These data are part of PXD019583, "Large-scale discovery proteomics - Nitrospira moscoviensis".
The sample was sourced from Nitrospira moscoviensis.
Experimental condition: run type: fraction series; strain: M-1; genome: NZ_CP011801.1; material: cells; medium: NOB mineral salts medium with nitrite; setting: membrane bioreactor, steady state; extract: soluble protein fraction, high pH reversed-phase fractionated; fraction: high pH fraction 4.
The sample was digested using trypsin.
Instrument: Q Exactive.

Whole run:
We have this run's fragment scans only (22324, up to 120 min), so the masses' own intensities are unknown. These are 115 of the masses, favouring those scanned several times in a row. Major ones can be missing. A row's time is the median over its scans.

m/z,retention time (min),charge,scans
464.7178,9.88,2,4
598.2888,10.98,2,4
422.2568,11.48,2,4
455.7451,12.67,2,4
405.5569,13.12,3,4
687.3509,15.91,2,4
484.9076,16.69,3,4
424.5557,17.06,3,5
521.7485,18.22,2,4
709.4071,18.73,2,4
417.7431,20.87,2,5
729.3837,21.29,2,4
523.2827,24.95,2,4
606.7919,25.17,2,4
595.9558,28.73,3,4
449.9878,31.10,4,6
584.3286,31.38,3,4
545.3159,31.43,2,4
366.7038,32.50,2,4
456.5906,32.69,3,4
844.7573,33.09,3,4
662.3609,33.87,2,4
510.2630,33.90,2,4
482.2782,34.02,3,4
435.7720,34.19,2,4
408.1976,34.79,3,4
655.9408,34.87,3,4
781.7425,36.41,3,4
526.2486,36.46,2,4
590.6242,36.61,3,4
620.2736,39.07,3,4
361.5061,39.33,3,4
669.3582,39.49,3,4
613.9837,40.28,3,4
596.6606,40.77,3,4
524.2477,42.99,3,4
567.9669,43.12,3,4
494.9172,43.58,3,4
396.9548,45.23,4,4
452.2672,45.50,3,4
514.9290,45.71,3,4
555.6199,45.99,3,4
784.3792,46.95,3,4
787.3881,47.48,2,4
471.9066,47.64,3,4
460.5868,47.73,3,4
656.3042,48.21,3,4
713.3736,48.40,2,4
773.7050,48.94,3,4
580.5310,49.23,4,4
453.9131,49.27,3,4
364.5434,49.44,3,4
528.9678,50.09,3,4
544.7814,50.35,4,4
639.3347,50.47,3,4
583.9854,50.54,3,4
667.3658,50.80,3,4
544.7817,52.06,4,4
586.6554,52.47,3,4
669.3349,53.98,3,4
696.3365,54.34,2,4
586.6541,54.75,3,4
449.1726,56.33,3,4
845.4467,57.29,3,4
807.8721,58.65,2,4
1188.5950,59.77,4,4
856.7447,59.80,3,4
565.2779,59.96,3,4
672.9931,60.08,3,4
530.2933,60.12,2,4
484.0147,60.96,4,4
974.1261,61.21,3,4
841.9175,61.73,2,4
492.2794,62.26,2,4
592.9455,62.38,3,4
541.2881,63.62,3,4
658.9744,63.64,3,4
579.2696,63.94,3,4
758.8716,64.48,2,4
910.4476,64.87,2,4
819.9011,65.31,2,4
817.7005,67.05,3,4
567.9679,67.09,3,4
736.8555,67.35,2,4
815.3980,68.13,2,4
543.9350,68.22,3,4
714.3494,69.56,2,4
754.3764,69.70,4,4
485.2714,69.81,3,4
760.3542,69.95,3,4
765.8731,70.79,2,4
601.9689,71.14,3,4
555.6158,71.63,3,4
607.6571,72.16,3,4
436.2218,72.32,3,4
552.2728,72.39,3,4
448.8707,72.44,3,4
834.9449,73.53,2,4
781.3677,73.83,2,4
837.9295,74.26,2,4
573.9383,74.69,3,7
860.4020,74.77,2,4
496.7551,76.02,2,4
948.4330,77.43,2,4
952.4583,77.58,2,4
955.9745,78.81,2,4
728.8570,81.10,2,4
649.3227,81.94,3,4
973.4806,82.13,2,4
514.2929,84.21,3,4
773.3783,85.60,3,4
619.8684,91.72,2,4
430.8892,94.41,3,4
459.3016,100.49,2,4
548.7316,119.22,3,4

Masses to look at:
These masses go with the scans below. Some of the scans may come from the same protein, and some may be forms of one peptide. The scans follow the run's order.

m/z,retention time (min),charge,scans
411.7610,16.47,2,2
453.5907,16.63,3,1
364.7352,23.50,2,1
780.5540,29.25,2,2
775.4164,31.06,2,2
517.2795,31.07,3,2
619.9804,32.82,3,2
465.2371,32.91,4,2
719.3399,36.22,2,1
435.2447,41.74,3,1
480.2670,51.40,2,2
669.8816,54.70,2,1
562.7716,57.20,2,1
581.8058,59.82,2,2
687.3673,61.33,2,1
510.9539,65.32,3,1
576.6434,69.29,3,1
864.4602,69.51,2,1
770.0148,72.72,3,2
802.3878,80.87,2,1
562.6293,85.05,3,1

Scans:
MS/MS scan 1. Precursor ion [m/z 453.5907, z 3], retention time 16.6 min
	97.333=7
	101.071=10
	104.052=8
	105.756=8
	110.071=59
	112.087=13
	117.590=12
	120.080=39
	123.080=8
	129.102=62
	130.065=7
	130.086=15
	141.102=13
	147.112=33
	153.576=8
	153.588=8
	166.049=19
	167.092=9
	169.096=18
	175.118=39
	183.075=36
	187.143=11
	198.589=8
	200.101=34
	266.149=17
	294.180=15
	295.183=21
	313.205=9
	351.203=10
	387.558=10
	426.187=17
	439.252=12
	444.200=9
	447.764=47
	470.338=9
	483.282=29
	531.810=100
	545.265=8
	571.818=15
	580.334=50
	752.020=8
Peptide matches:
  AQPPAPAVQPARR - probable
Peak labels: 531.810 is y10++, 580.334 is y11++, 447.764 is y8++, 175.118 is y1, 183.075 is b2-NH3, 200.101 is b2, 483.282 is y9++, 169.096 is int. PA, 266.149 is int. PPA, 571.818 is y11-NH3++, 141.102 is int. PA-CO, 112.087 is R-NH3 immonium, 439.252 is y8-NH3++, 101.071 is Q immonium, 313.205 is y2-H2O, 545.265 is b6-NH3

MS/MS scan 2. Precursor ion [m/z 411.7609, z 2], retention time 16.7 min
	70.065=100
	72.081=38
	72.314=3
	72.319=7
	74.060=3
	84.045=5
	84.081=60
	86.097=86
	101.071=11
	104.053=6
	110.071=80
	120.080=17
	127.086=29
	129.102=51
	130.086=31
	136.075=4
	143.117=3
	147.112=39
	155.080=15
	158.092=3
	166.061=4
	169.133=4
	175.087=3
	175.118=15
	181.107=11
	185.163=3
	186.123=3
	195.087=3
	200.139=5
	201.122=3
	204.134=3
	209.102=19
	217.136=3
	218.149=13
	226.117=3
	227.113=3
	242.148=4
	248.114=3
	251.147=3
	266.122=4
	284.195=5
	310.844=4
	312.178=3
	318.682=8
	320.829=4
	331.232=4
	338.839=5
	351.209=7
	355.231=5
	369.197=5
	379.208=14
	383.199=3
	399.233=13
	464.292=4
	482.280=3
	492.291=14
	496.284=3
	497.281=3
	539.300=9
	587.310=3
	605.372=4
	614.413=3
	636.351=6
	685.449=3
Peptide matches:
  HAGILLAK - secure
Peak labels: 86.097 is L/I immonium, 110.071 is H immonium, 84.081 is K-NH3 immonium, 129.102 is y1-H2O, 147.112 is y1, 130.086 is y1-NH3, 209.102 is b2, 492.291 is b5, 379.208 is b4, 218.149 is y2, 181.107 is a2, 351.209 is a4, 355.231 is int. AGIL, 284.195 is int. GIL, 200.139 is y2-H2O, 605.372 is b6, 242.148 is int. AGI, 266.122 is b3, 331.232 is y3, 464.292 is a5, 614.413 is y6, 248.114 is b3-H2O, 201.122 is y2-NH3, 685.449 is y7
Probable co-eluting peptide: KNVGPVPGIGHR (3+, m/z 410.90): 175.118 is y1, 312.178 is y2, 369.197 is y3, 399.233 is b4, 482.280 is y4, 496.284 is b5, 539.300 is y5, 636.351 is y6

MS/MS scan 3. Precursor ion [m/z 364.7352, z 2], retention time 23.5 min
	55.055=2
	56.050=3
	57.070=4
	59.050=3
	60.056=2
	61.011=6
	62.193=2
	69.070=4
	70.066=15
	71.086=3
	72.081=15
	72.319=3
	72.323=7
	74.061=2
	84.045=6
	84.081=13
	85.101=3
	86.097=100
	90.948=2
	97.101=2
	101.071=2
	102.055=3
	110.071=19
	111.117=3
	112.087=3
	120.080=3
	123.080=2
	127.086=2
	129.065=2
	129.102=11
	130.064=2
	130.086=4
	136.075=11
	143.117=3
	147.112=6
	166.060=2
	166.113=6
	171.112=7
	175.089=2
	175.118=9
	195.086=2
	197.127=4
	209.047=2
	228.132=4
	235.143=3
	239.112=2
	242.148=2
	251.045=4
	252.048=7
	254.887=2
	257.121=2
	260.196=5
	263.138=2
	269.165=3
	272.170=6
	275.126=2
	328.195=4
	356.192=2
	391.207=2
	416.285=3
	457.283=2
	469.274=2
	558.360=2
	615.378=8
Peptide matches:
  LGAAGVLK - secure
Peak labels: 86.097 is L/I immonium, 72.081 is V immonium, 84.081 is K-NH3 immonium, 129.102 is y1-H2O, 615.378 is y7, 171.112 is b2, 147.112 is y1, 260.196 is y2, 130.086 is y1-NH3, 228.132 is int. AGV, 143.117 is a2, 416.285 is y4, 469.274 is b6, 101.071 is int. GA-CO, 129.065 is int. GA, 257.121 is int. GAAG, 558.360 is y6, 242.148 is b3

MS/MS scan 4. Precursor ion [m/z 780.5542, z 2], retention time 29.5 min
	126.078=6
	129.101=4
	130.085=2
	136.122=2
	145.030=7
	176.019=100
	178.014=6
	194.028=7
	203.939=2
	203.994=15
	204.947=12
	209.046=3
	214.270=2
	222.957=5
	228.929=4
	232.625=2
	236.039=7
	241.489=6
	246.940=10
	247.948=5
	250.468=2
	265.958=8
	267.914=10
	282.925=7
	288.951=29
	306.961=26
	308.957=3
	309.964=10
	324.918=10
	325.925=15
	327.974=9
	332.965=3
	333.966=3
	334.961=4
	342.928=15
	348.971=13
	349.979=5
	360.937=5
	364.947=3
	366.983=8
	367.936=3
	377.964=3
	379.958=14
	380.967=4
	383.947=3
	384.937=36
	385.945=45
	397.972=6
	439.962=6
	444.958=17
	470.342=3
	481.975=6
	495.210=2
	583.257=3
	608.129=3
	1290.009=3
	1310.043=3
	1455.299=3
Peptide matches: none found

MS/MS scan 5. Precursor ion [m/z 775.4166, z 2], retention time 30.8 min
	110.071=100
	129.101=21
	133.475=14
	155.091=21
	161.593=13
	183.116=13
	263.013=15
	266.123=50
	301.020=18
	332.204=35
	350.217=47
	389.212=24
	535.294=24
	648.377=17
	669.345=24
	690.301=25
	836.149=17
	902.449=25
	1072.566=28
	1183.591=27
Peptide matches:
  LVHQGIVLGEDNQK - secure
Peak labels: 110.071 is H immonium, 266.123 is int. HQ, 350.217 is b3, 332.204 is b3-H2O, 1072.566 is y10, 1183.591 is y11-NH3, 690.301 is y6, 902.449 is y8, 669.345 is y12++, 389.212 is y3, 535.294 is b5, 129.101 is y1-H2O, 648.377 is b6

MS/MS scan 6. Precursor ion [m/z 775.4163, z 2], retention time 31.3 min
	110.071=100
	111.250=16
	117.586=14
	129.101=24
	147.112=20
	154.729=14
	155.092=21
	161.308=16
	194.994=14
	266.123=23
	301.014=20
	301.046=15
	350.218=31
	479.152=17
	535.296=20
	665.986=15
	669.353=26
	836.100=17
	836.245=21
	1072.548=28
Same precursor as scan 5 and at about the same time. The peaks in common include that scan's b3, b5, y10 and y12++.
Peptide matches:
  LVHQGIVLGEDNQK - probable
Peak labels: 110.071 is H immonium, 350.218 is b3, 1072.548 is y10, 669.353 is y12++, 129.101 is y1-H2O, 266.123 is int. HQ, 535.296 is b5, 147.112 is y1

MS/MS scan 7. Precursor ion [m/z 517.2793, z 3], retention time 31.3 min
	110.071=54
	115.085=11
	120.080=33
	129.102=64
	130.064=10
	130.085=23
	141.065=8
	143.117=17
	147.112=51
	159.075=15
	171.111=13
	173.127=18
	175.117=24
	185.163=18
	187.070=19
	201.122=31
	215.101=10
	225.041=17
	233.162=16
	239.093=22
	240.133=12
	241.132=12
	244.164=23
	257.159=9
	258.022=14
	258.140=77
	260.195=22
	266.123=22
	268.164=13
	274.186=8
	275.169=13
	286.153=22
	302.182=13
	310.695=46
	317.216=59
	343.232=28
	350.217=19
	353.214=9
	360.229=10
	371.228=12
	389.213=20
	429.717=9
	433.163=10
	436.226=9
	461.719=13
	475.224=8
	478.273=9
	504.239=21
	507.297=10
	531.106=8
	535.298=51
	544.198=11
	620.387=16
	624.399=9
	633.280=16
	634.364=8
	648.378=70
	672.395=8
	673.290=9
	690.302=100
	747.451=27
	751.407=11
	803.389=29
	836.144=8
Same neutral mass as scan 6, at another charge and at about the same time. The peaks in common include that scan's b3, b5 and y1.
Peptide matches:
  LVHQGIVLGEDNQK - secure
Peak labels: 690.302 is y6, 258.140 is y2-NH3, 648.378 is b6, 129.102 is y1-H2O, 110.071 is H immonium, 535.298 is b5, 147.112 is y1, 803.389 is y7, 747.451 is b7, 130.085 is y1-NH3, 504.239 is y4, 389.213 is y3, 350.217 is b3, 185.163 is a2, 620.387 is a6, 633.280 is y5, 275.169 is y2, 478.273 is b4, 257.159 is y2-H2O, 436.226 is int. HQGI

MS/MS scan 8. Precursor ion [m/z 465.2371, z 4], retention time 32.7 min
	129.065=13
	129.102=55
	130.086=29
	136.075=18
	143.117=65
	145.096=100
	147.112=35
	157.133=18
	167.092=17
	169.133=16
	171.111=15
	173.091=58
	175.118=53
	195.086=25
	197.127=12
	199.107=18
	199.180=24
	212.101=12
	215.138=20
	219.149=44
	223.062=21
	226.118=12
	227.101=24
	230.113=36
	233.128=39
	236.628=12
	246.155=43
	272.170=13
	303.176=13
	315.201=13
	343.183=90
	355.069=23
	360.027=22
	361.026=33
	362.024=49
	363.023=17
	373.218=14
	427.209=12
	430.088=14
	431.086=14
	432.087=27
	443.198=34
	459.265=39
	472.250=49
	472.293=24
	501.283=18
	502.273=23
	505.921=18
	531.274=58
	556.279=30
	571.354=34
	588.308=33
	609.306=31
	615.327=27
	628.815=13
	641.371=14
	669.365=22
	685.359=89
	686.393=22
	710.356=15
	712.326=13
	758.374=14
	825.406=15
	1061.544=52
Peptide matches:
  TAGIPYGHPNQLHPEAR - secure
Peak labels: 145.096 is a2, 531.274 is y9++, 173.091 is b2, 175.118 is y1, 1061.544 is y9, 472.250 is y4, 246.155 is y2, 230.113 is b3, 609.306 is y5, 136.075 is Y immonium, 505.921 is y13+++, 758.374 is y13++, 212.101 is b3-H2O, 236.628 is y4++

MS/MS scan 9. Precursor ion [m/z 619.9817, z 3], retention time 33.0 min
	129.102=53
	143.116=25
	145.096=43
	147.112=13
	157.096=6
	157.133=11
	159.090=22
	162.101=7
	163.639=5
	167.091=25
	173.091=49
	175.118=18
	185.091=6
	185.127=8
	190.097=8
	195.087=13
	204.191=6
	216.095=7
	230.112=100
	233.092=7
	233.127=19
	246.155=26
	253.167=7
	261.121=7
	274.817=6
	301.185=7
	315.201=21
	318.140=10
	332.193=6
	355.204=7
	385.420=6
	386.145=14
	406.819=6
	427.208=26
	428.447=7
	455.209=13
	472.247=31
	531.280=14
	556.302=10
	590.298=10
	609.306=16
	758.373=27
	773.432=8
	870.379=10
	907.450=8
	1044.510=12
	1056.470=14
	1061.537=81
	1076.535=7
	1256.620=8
Same neutral mass as scan 8, at another charge and at about the same time. The peaks in common include scan 8's b3, y1, y2, y4, y5, y9, y9++ and y13++.
Peptide matches:
  TAGIPYGHPNQLHPEAR - secure
Peak labels: 230.112 is b3, 1061.537 is y9, 173.091 is b2, 145.096 is a2, 472.247 is y4, 758.373 is y13++, 246.155 is y2, 167.091 is int. GH-CO, 233.127 is int. PY-CO, 175.118 is y1, 609.306 is y5, 531.280 is y9++, 195.087 is int. GH, 1044.510 is y9-NH3, 590.298 is int. PNQLH, 318.140 is int. PYG, 261.121 is int. PY

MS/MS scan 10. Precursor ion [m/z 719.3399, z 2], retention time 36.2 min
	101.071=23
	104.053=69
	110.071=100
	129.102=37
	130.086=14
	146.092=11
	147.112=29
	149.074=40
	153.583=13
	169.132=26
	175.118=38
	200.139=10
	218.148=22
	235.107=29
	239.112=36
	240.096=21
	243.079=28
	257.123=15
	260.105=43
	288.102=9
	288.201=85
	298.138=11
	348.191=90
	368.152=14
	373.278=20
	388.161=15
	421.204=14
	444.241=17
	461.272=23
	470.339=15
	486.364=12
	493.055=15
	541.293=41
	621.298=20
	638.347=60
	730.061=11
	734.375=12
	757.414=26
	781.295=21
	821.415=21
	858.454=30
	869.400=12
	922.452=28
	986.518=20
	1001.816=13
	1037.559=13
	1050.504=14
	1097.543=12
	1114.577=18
Peptide matches:
  MQQQTSIAM(ox)DIR - secure
Peak labels: 288.201 is y2, 104.053 is M immonium, 260.105 is b2, 175.118 is y1, 243.079 is b2-NH3, 922.452 is y8, 757.414 is y7-CH4SO, 101.071 is Q immonium, 821.415 is y7, 986.518 is y9-CH4SO, 621.298 is y5, 1114.577 is y10-CH4SO, 388.161 is b3, 1050.504 is y9, 734.375 is y6

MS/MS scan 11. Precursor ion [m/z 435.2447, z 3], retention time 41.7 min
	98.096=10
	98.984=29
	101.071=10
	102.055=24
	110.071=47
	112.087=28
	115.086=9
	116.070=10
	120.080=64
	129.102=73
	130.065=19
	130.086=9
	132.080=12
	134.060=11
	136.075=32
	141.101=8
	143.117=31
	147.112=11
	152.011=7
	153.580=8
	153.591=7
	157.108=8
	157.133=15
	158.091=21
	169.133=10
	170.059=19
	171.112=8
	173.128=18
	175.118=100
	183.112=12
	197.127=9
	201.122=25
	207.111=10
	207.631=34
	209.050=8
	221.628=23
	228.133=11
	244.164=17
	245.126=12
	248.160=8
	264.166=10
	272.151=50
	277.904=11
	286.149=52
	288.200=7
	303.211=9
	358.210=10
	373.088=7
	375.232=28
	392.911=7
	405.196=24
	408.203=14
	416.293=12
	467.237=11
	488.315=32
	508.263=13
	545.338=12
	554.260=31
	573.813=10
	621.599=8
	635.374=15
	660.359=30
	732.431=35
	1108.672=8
Peptide matches: unknown

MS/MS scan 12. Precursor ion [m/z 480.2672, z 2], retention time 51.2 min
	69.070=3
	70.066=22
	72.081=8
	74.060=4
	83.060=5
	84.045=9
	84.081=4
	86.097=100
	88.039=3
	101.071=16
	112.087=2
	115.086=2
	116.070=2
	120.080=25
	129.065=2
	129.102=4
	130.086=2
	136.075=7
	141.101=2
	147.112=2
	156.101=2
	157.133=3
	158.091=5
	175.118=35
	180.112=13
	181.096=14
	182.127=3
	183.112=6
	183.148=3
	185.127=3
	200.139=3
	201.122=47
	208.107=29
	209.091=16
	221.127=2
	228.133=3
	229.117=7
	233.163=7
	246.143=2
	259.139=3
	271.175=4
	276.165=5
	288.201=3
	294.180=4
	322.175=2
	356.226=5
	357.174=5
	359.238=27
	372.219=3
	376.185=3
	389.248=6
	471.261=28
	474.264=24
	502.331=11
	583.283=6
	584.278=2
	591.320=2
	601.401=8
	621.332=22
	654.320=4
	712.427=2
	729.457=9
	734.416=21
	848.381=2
Peptide matches:
  QPLFDAIR - secure
Peak labels: 86.097 is L/I immonium, 175.118 is y1, 208.107 is b2-H2O, 471.261 is parent-H2O++, 359.238 is y3, 120.080 is F immonium, 474.264 is y4, 621.332 is y5, 70.066 is P immonium, 734.416 is y6, 101.071 is a1, 209.091 is b2-NH3, 84.045 is Q-NH3 immonium, 583.283 is b5-H2O, 158.091 is y1-NH3, 654.320 is b6-H2O, 271.175 is y2-NH3, 288.201 is y2, 88.039 is D immonium, 157.133 is int. AI-CO, 185.127 is int. AI, 376.185 is int. LFD, 112.087 is R-NH3 immonium, 322.175 is b3-NH3
Probable co-eluting peptide: DIQVILTR (2+, m/z 479.29): 229.117 is b2, 276.165 is y2, 357.174 is b3, 389.248 is y3, 502.331 is y4, 601.401 is y5, 729.457 is y6

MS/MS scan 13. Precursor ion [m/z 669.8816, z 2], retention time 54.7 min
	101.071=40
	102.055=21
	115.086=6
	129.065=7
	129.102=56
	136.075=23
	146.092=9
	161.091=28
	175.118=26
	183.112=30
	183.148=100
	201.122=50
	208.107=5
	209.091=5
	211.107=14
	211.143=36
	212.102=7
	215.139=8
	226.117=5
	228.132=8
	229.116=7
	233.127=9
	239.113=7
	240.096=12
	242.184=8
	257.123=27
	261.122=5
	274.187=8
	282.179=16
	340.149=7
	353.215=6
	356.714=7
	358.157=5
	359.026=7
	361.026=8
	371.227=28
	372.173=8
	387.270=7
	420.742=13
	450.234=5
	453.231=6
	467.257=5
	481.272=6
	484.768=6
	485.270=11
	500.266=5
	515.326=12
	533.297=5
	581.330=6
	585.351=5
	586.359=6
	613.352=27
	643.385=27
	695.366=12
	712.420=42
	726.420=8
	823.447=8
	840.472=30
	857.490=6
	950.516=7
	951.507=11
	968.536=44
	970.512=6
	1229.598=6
Peptide matches:
  KLEELVQQPIAA - secure
Peak labels: 968.536 is b8, 712.420 is b6, 101.071 is Q immonium, 840.472 is b7, 161.091 is y2, 371.227 is b3, 613.352 is b5, 102.055 is E immonium, 282.179 is int. PIA, 420.742 is b7++, 951.507 is b8-NH3, 242.184 is b2, 823.447 is b7-NH3, 372.173 is int. LEE, 950.516 is b8-H2O, 356.714 is b6++, 353.215 is b3-H2O, 484.768 is b8++, 581.330 is b10-NH3++, 467.257 is int. QQPI, 500.266 is b4, 533.297 is b9++
Probable co-eluting peptide: EVELKNPYENM(ox)GAQLVR (3+, m/z 669.33): 175.118 is y1, 229.116 is b2, 274.187 is y2, 358.157 is b3, 387.270 is y3, 515.326 is y4, 586.359 is y5, 643.385 is y6

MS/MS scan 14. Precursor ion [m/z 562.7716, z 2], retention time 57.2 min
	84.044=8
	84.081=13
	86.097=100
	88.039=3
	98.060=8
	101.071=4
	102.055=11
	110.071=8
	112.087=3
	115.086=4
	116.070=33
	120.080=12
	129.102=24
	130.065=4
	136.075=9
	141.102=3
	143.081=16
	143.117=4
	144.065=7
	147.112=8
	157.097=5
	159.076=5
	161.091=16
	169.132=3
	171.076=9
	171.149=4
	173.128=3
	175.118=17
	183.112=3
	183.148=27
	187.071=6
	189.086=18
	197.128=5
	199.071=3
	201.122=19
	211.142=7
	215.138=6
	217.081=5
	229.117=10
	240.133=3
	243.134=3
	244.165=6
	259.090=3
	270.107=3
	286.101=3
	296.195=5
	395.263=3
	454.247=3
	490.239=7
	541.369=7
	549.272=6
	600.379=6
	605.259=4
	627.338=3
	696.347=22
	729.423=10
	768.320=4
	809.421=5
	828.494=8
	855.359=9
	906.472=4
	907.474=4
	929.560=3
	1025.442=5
Peptide matches:
  VGLSYDWER - secure
Peak labels: 86.097 is L/I immonium, 129.102 is a2, 175.118 is y1, 102.055 is E immonium, 136.075 is Y immonium, 855.359 is y6, 84.044 is E-H2O immonium, 490.239 is y3, 157.097 is b2, 768.320 is y5, 605.259 is y4, 88.039 is D immonium, 112.087 is R-NH3 immonium

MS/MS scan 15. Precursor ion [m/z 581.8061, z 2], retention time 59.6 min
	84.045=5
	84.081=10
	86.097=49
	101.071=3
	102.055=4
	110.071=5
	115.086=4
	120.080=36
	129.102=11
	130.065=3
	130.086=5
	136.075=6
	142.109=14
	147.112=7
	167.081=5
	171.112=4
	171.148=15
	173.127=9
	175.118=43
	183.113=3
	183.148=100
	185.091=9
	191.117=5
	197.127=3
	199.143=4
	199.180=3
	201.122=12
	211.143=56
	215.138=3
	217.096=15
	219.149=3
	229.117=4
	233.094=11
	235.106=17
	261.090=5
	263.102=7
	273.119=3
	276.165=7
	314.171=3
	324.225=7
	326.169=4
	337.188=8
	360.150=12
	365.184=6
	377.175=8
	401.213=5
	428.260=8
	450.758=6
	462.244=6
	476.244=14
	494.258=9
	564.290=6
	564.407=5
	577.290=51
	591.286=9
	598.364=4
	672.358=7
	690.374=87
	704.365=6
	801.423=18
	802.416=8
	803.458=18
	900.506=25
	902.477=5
Peptide matches:
  FDPILTVSDR - secure
Peak labels: 183.148 is int. PI-CO, 690.374 is y6, 211.143 is int. PI, 577.290 is y5, 86.097 is L/I immonium, 175.118 is y1, 120.080 is F immonium, 900.506 is y8, 803.458 is y7, 235.106 is a2, 476.244 is y4, 360.150 is b3, 201.122 is int. TV, 173.127 is int. TV-CO, 377.175 is y3, 324.225 is int. PIL, 672.358 is y6-H2O, 263.102 is b2, 450.758 is y8++, 326.169 is int. DPI, 197.127 is int. LT-H2O, 183.113 is int. TV-H2O, 215.138 is int. LT, 273.119 is y2-NH3

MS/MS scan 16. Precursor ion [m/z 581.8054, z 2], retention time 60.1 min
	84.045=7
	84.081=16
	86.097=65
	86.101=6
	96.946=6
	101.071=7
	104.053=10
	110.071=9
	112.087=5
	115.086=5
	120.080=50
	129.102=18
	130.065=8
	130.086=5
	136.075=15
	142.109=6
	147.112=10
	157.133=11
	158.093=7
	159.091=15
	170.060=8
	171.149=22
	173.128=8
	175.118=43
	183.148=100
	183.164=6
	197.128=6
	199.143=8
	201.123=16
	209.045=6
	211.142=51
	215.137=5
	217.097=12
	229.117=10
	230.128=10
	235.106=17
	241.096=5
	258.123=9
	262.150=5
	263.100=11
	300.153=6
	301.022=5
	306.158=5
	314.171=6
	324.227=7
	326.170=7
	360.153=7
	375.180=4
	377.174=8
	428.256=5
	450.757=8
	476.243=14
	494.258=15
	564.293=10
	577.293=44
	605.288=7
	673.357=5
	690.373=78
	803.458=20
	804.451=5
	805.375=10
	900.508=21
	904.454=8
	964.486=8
Same precursor as scan 15 and at about the same time. Shared peaks include that scan's y1, y3, y4, y5, y6, y7, y8 and y8++.
Peptide matches:
  FDPILTVSDR - secure
Peak labels: 183.148 is int. PI-CO, 690.373 is y6, 86.097 is L/I immonium, 211.142 is int. PI, 120.080 is F immonium, 577.293 is y5, 175.118 is y1, 900.508 is y8, 803.458 is y7, 235.106 is a2, 201.123 is int. TV, 476.243 is y4, 263.100 is b2, 377.174 is y3, 173.128 is int. TV-CO, 450.757 is y8++, 158.093 is y1-NH3, 326.170 is int. DPI, 360.153 is b3, 324.227 is int. PIL, 197.128 is int. LT-H2O, 112.087 is R-NH3 immonium, 215.137 is int. LT

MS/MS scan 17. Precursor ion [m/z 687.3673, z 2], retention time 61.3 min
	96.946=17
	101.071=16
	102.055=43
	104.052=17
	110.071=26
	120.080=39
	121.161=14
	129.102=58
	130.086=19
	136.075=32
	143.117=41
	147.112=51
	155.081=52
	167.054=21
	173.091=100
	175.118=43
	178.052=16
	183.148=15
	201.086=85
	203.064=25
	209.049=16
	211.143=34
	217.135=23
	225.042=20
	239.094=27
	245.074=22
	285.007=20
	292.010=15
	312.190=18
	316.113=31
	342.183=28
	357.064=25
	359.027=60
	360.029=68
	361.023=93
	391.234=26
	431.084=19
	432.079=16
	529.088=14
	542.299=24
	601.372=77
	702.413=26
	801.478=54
Peptide matches:
  AEDSGIVTPIMIK - secure
Peak labels: 173.091 is a2, 201.086 is b2, 601.372 is y5, 129.102 is y1-H2O, 801.478 is y7, 147.112 is y1, 102.055 is E immonium, 316.113 is b3, 342.183 is int. PIM, 702.413 is y6, 391.234 is y3, 130.086 is y1-NH3, 312.190 is int. TPI, 104.052 is M immonium

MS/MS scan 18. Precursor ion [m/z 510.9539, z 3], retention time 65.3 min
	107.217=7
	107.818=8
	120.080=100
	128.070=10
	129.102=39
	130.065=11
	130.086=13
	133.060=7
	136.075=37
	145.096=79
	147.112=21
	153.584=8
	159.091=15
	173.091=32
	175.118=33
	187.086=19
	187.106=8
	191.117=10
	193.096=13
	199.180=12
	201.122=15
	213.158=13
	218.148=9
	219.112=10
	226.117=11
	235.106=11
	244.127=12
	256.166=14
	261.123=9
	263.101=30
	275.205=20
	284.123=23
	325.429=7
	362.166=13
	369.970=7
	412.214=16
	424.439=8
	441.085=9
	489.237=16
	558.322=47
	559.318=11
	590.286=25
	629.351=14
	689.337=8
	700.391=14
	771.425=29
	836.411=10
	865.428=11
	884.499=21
Peptide matches:
  TAFDVILAAAPADKK - secure
Peak labels: 120.080 is F immonium, 145.096 is a2, 558.322 is y5, 129.102 is y1-H2O, 173.091 is b2, 263.101 is int. FD, 771.425 is y8, 284.123 is int. PAD, 147.112 is y1, 884.499 is b9-H2O, 275.205 is y2, 412.214 is int. PADK, 700.391 is y7, 629.351 is y6, 362.166 is int. FDV, 213.158 is int. VI, 130.086 is y1-NH3, 244.127 is int. DK, 235.106 is int. FD-CO, 219.112 is int. AF, 191.117 is int. AF-CO, 187.106 is y3-NH3++

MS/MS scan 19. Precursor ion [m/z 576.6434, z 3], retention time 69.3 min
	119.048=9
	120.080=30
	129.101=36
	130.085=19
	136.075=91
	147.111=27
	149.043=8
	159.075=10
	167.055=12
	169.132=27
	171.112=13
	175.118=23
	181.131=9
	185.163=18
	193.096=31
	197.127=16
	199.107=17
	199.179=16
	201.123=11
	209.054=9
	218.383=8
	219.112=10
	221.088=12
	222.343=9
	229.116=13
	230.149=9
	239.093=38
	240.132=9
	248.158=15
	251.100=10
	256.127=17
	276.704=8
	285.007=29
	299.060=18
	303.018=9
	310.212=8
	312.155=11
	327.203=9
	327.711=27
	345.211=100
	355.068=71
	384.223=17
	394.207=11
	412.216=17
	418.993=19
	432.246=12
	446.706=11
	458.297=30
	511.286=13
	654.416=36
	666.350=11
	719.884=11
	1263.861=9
Peptide matches:
  GPTGVVIGYDDPVLPTK - secure
Peak labels: 345.211 is y3, 136.075 is Y immonium, 129.101 is y1-H2O, 654.416 is y6, 458.297 is y4, 147.111 is y1, 327.711 is y6++, 130.085 is y1-NH3, 256.127 is b3, 412.216 is b5, 384.223 is a5, 248.158 is y2, 511.286 is b6, 394.207 is b5-H2O, 312.155 is int. DPV, 230.149 is y2-H2O, 327.203 is y3-H2O, 310.212 is int. PVL

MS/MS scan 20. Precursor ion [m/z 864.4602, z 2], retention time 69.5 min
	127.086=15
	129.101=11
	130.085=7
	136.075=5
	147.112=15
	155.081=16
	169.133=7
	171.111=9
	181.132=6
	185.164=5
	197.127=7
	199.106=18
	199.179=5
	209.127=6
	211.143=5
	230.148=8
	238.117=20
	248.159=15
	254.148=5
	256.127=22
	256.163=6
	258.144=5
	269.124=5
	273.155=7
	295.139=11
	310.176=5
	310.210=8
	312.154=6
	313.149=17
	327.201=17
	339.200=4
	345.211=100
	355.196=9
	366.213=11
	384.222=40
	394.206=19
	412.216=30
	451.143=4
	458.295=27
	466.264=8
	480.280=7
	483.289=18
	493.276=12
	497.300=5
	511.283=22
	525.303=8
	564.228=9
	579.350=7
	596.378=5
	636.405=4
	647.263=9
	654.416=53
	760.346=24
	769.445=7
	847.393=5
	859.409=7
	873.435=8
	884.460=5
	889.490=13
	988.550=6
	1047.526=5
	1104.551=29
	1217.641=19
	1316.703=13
Same neutral mass as scan 19, at another charge and at about the same time. Recurring here: that scan's b3, b5, b6, y1, y2, y3, y4 and y6.
Peptide matches:
  GPTGVVIGYDDPVLPTK - secure
Peak labels: 345.211 is y3, 654.416 is y6, 384.222 is a5, 412.216 is b5, 1104.551 is y10, 458.295 is y4, 256.127 is b3, 511.283 is b6, 238.117 is b3-H2O, 394.206 is b5-H2O, 1217.641 is y11, 199.106 is int. PT, 483.289 is a6, 327.201 is y3-H2O, 313.149 is b4, 155.081 is b2, 147.112 is y1, 127.086 is a2, 248.159 is y2, 1316.703 is y12, 493.276 is b6-H2O, 295.139 is b4-H2O, 129.101 is y1-H2O, 171.111 is int. IG, 355.196 is int. PTGV, 230.148 is y2-H2O, 310.210 is int. PVL, 769.445 is y7, 130.085 is y1-NH3, 197.127 is int. PV, 169.133 is int. PV-CO, 256.163 is int. GVV, 312.154 is int. DPV, 1047.526 is y9, 136.075 is Y immonium, 258.144 is int. TGV, 211.143 is int. LP, 884.460 is y8, 451.143 is int. GYDD, 636.405 is y6-H2O

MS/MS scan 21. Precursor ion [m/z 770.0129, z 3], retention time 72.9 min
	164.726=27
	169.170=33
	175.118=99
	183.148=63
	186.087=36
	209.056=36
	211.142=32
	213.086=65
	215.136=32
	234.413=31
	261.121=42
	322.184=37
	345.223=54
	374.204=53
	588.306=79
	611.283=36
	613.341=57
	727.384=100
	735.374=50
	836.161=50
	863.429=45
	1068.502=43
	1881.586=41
Peptide matches:
  SRGNVVNPDEMMDQFGADAVR - probable
Peak labels: 727.384 is b7, 175.118 is y1, 588.306 is y6, 213.086 is int. PD, 613.341 is b6, 345.223 is y3, 735.374 is y7, 863.429 is y8, 1068.502 is b10

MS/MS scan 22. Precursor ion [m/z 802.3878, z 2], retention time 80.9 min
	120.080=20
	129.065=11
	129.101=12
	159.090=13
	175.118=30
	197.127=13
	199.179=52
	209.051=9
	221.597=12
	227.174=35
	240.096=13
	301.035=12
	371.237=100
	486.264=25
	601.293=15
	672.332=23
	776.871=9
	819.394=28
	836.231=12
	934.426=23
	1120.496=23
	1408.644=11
Peptide matches:
  ILEQWDFADDPVR - secure
Peak labels: 371.237 is y3, 199.179 is a2, 227.174 is b2, 175.118 is y1, 819.394 is y7, 486.264 is y4, 1120.496 is y9, 672.332 is y6, 934.426 is y8, 120.080 is F immonium, 601.293 is y5, 197.127 is int. PV, 159.090 is W immonium

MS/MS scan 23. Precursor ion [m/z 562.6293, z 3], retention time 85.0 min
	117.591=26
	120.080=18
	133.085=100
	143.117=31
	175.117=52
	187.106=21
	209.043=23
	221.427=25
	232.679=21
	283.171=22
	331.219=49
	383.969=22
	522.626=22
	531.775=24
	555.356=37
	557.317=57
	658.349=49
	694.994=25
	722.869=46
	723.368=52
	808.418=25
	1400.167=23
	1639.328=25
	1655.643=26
Peptide matches:
  AGLESDLQALIEDRR - probable
Peak labels: 557.317 is y9++, 723.368 is y12++ isotope, 175.117 is y1, 331.219 is y2, 658.349 is y11++, 722.869 is y12++

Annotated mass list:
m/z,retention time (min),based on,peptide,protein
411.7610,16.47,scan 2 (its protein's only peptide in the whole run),HAGILLAK,Putative Phosphoribosyltransferase (A0A0K2GHH7) (rests on one peptide)
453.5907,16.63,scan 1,AQPPAPAVQPARR,Putative Helicase (N-terminal) (A0A0K2GCZ4)
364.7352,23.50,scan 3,LGAAGVLK,trpD
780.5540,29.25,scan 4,unknown,-
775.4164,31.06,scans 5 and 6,LVHQGIVLGEDNQK,leuS
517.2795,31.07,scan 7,LVHQGIVLGEDNQK,leuS
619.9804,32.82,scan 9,TAGIPYGHPNQLHPEAR,Putative Helicase (N-terminal) (A0A0K2GCZ4)
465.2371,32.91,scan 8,TAGIPYGHPNQLHPEAR,Putative Helicase (N-terminal) (A0A0K2GCZ4)
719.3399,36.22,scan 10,MQQQTSIAM(ox)DIR,Putative RsbT co-antagonist protein rsbRA (A0A0K2GE18)
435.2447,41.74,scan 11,unknown,-
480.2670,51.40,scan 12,QPLFDAIR,Putative RsbT co-antagonist protein rsbRA (A0A0K2GE18)
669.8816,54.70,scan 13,KLEELVQQPIAA,trpD
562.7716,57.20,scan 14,VGLSYDWER,leuS
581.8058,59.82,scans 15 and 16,FDPILTVSDR,leuS
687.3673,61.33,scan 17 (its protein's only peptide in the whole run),AEDSGIVTPIMIK,D-xylulose 5-phosphate/D-fructose 6-phosphate phosphoketolase (A0A0K2GHE8) (rests on one peptide)
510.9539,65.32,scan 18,TAFDVILAAAPADKK,rplJL
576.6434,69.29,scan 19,GPTGVVIGYDDPVLPTK,rplJL
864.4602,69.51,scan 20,GPTGVVIGYDDPVLPTK,rplJL
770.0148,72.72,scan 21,SRGNVVNPDEMMDQFGADAVR,leuS
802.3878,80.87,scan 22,ILEQWDFADDPVR,DNA 3'-5' helicase (A0A0K2GCJ6)
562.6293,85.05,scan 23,AGLESDLQALIEDRR,Putative Helicase (N-terminal) (A0A0K2GCZ4)

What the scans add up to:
- Scans 1, 8, 9 and 23: 3 peptides of Putative Helicase (N-terminal) (NITMOv2_2416, A0A0K2GCZ4). These scans cover residues 50-64, 67-79 and 319-335 of its 353 residues.
- Scans 3 and 13: 2 peptides of Anthranilate phosphoribosyltransferase (trpD, A0A0K2G7C8). These scans cover residues 123-130 and 335-346 of its 346 residues.
- Scans 5, 6, 7, 14, 15, 16 and 21: 4 peptides of Leucine--tRNA ligase (leuS, A0A0K2GJ43). These scans cover residues 116-124, 572-585, 589-609 and 744-753 of its 811 residues.
- Scans 10 and 12: 2 peptides of Putative RsbT co-antagonist protein rsbRA (NITMOv2_2687, A0A0K2GE18). These scans cover residues 1-12 and 101-108 of its 284 residues.
- Scans 18, 19 and 20: 2 peptides of Multifunctional fusion protein (rplJL, A0A0K2G9H7). These scans cover residues 76-92 and 243-257 of its 312 residues.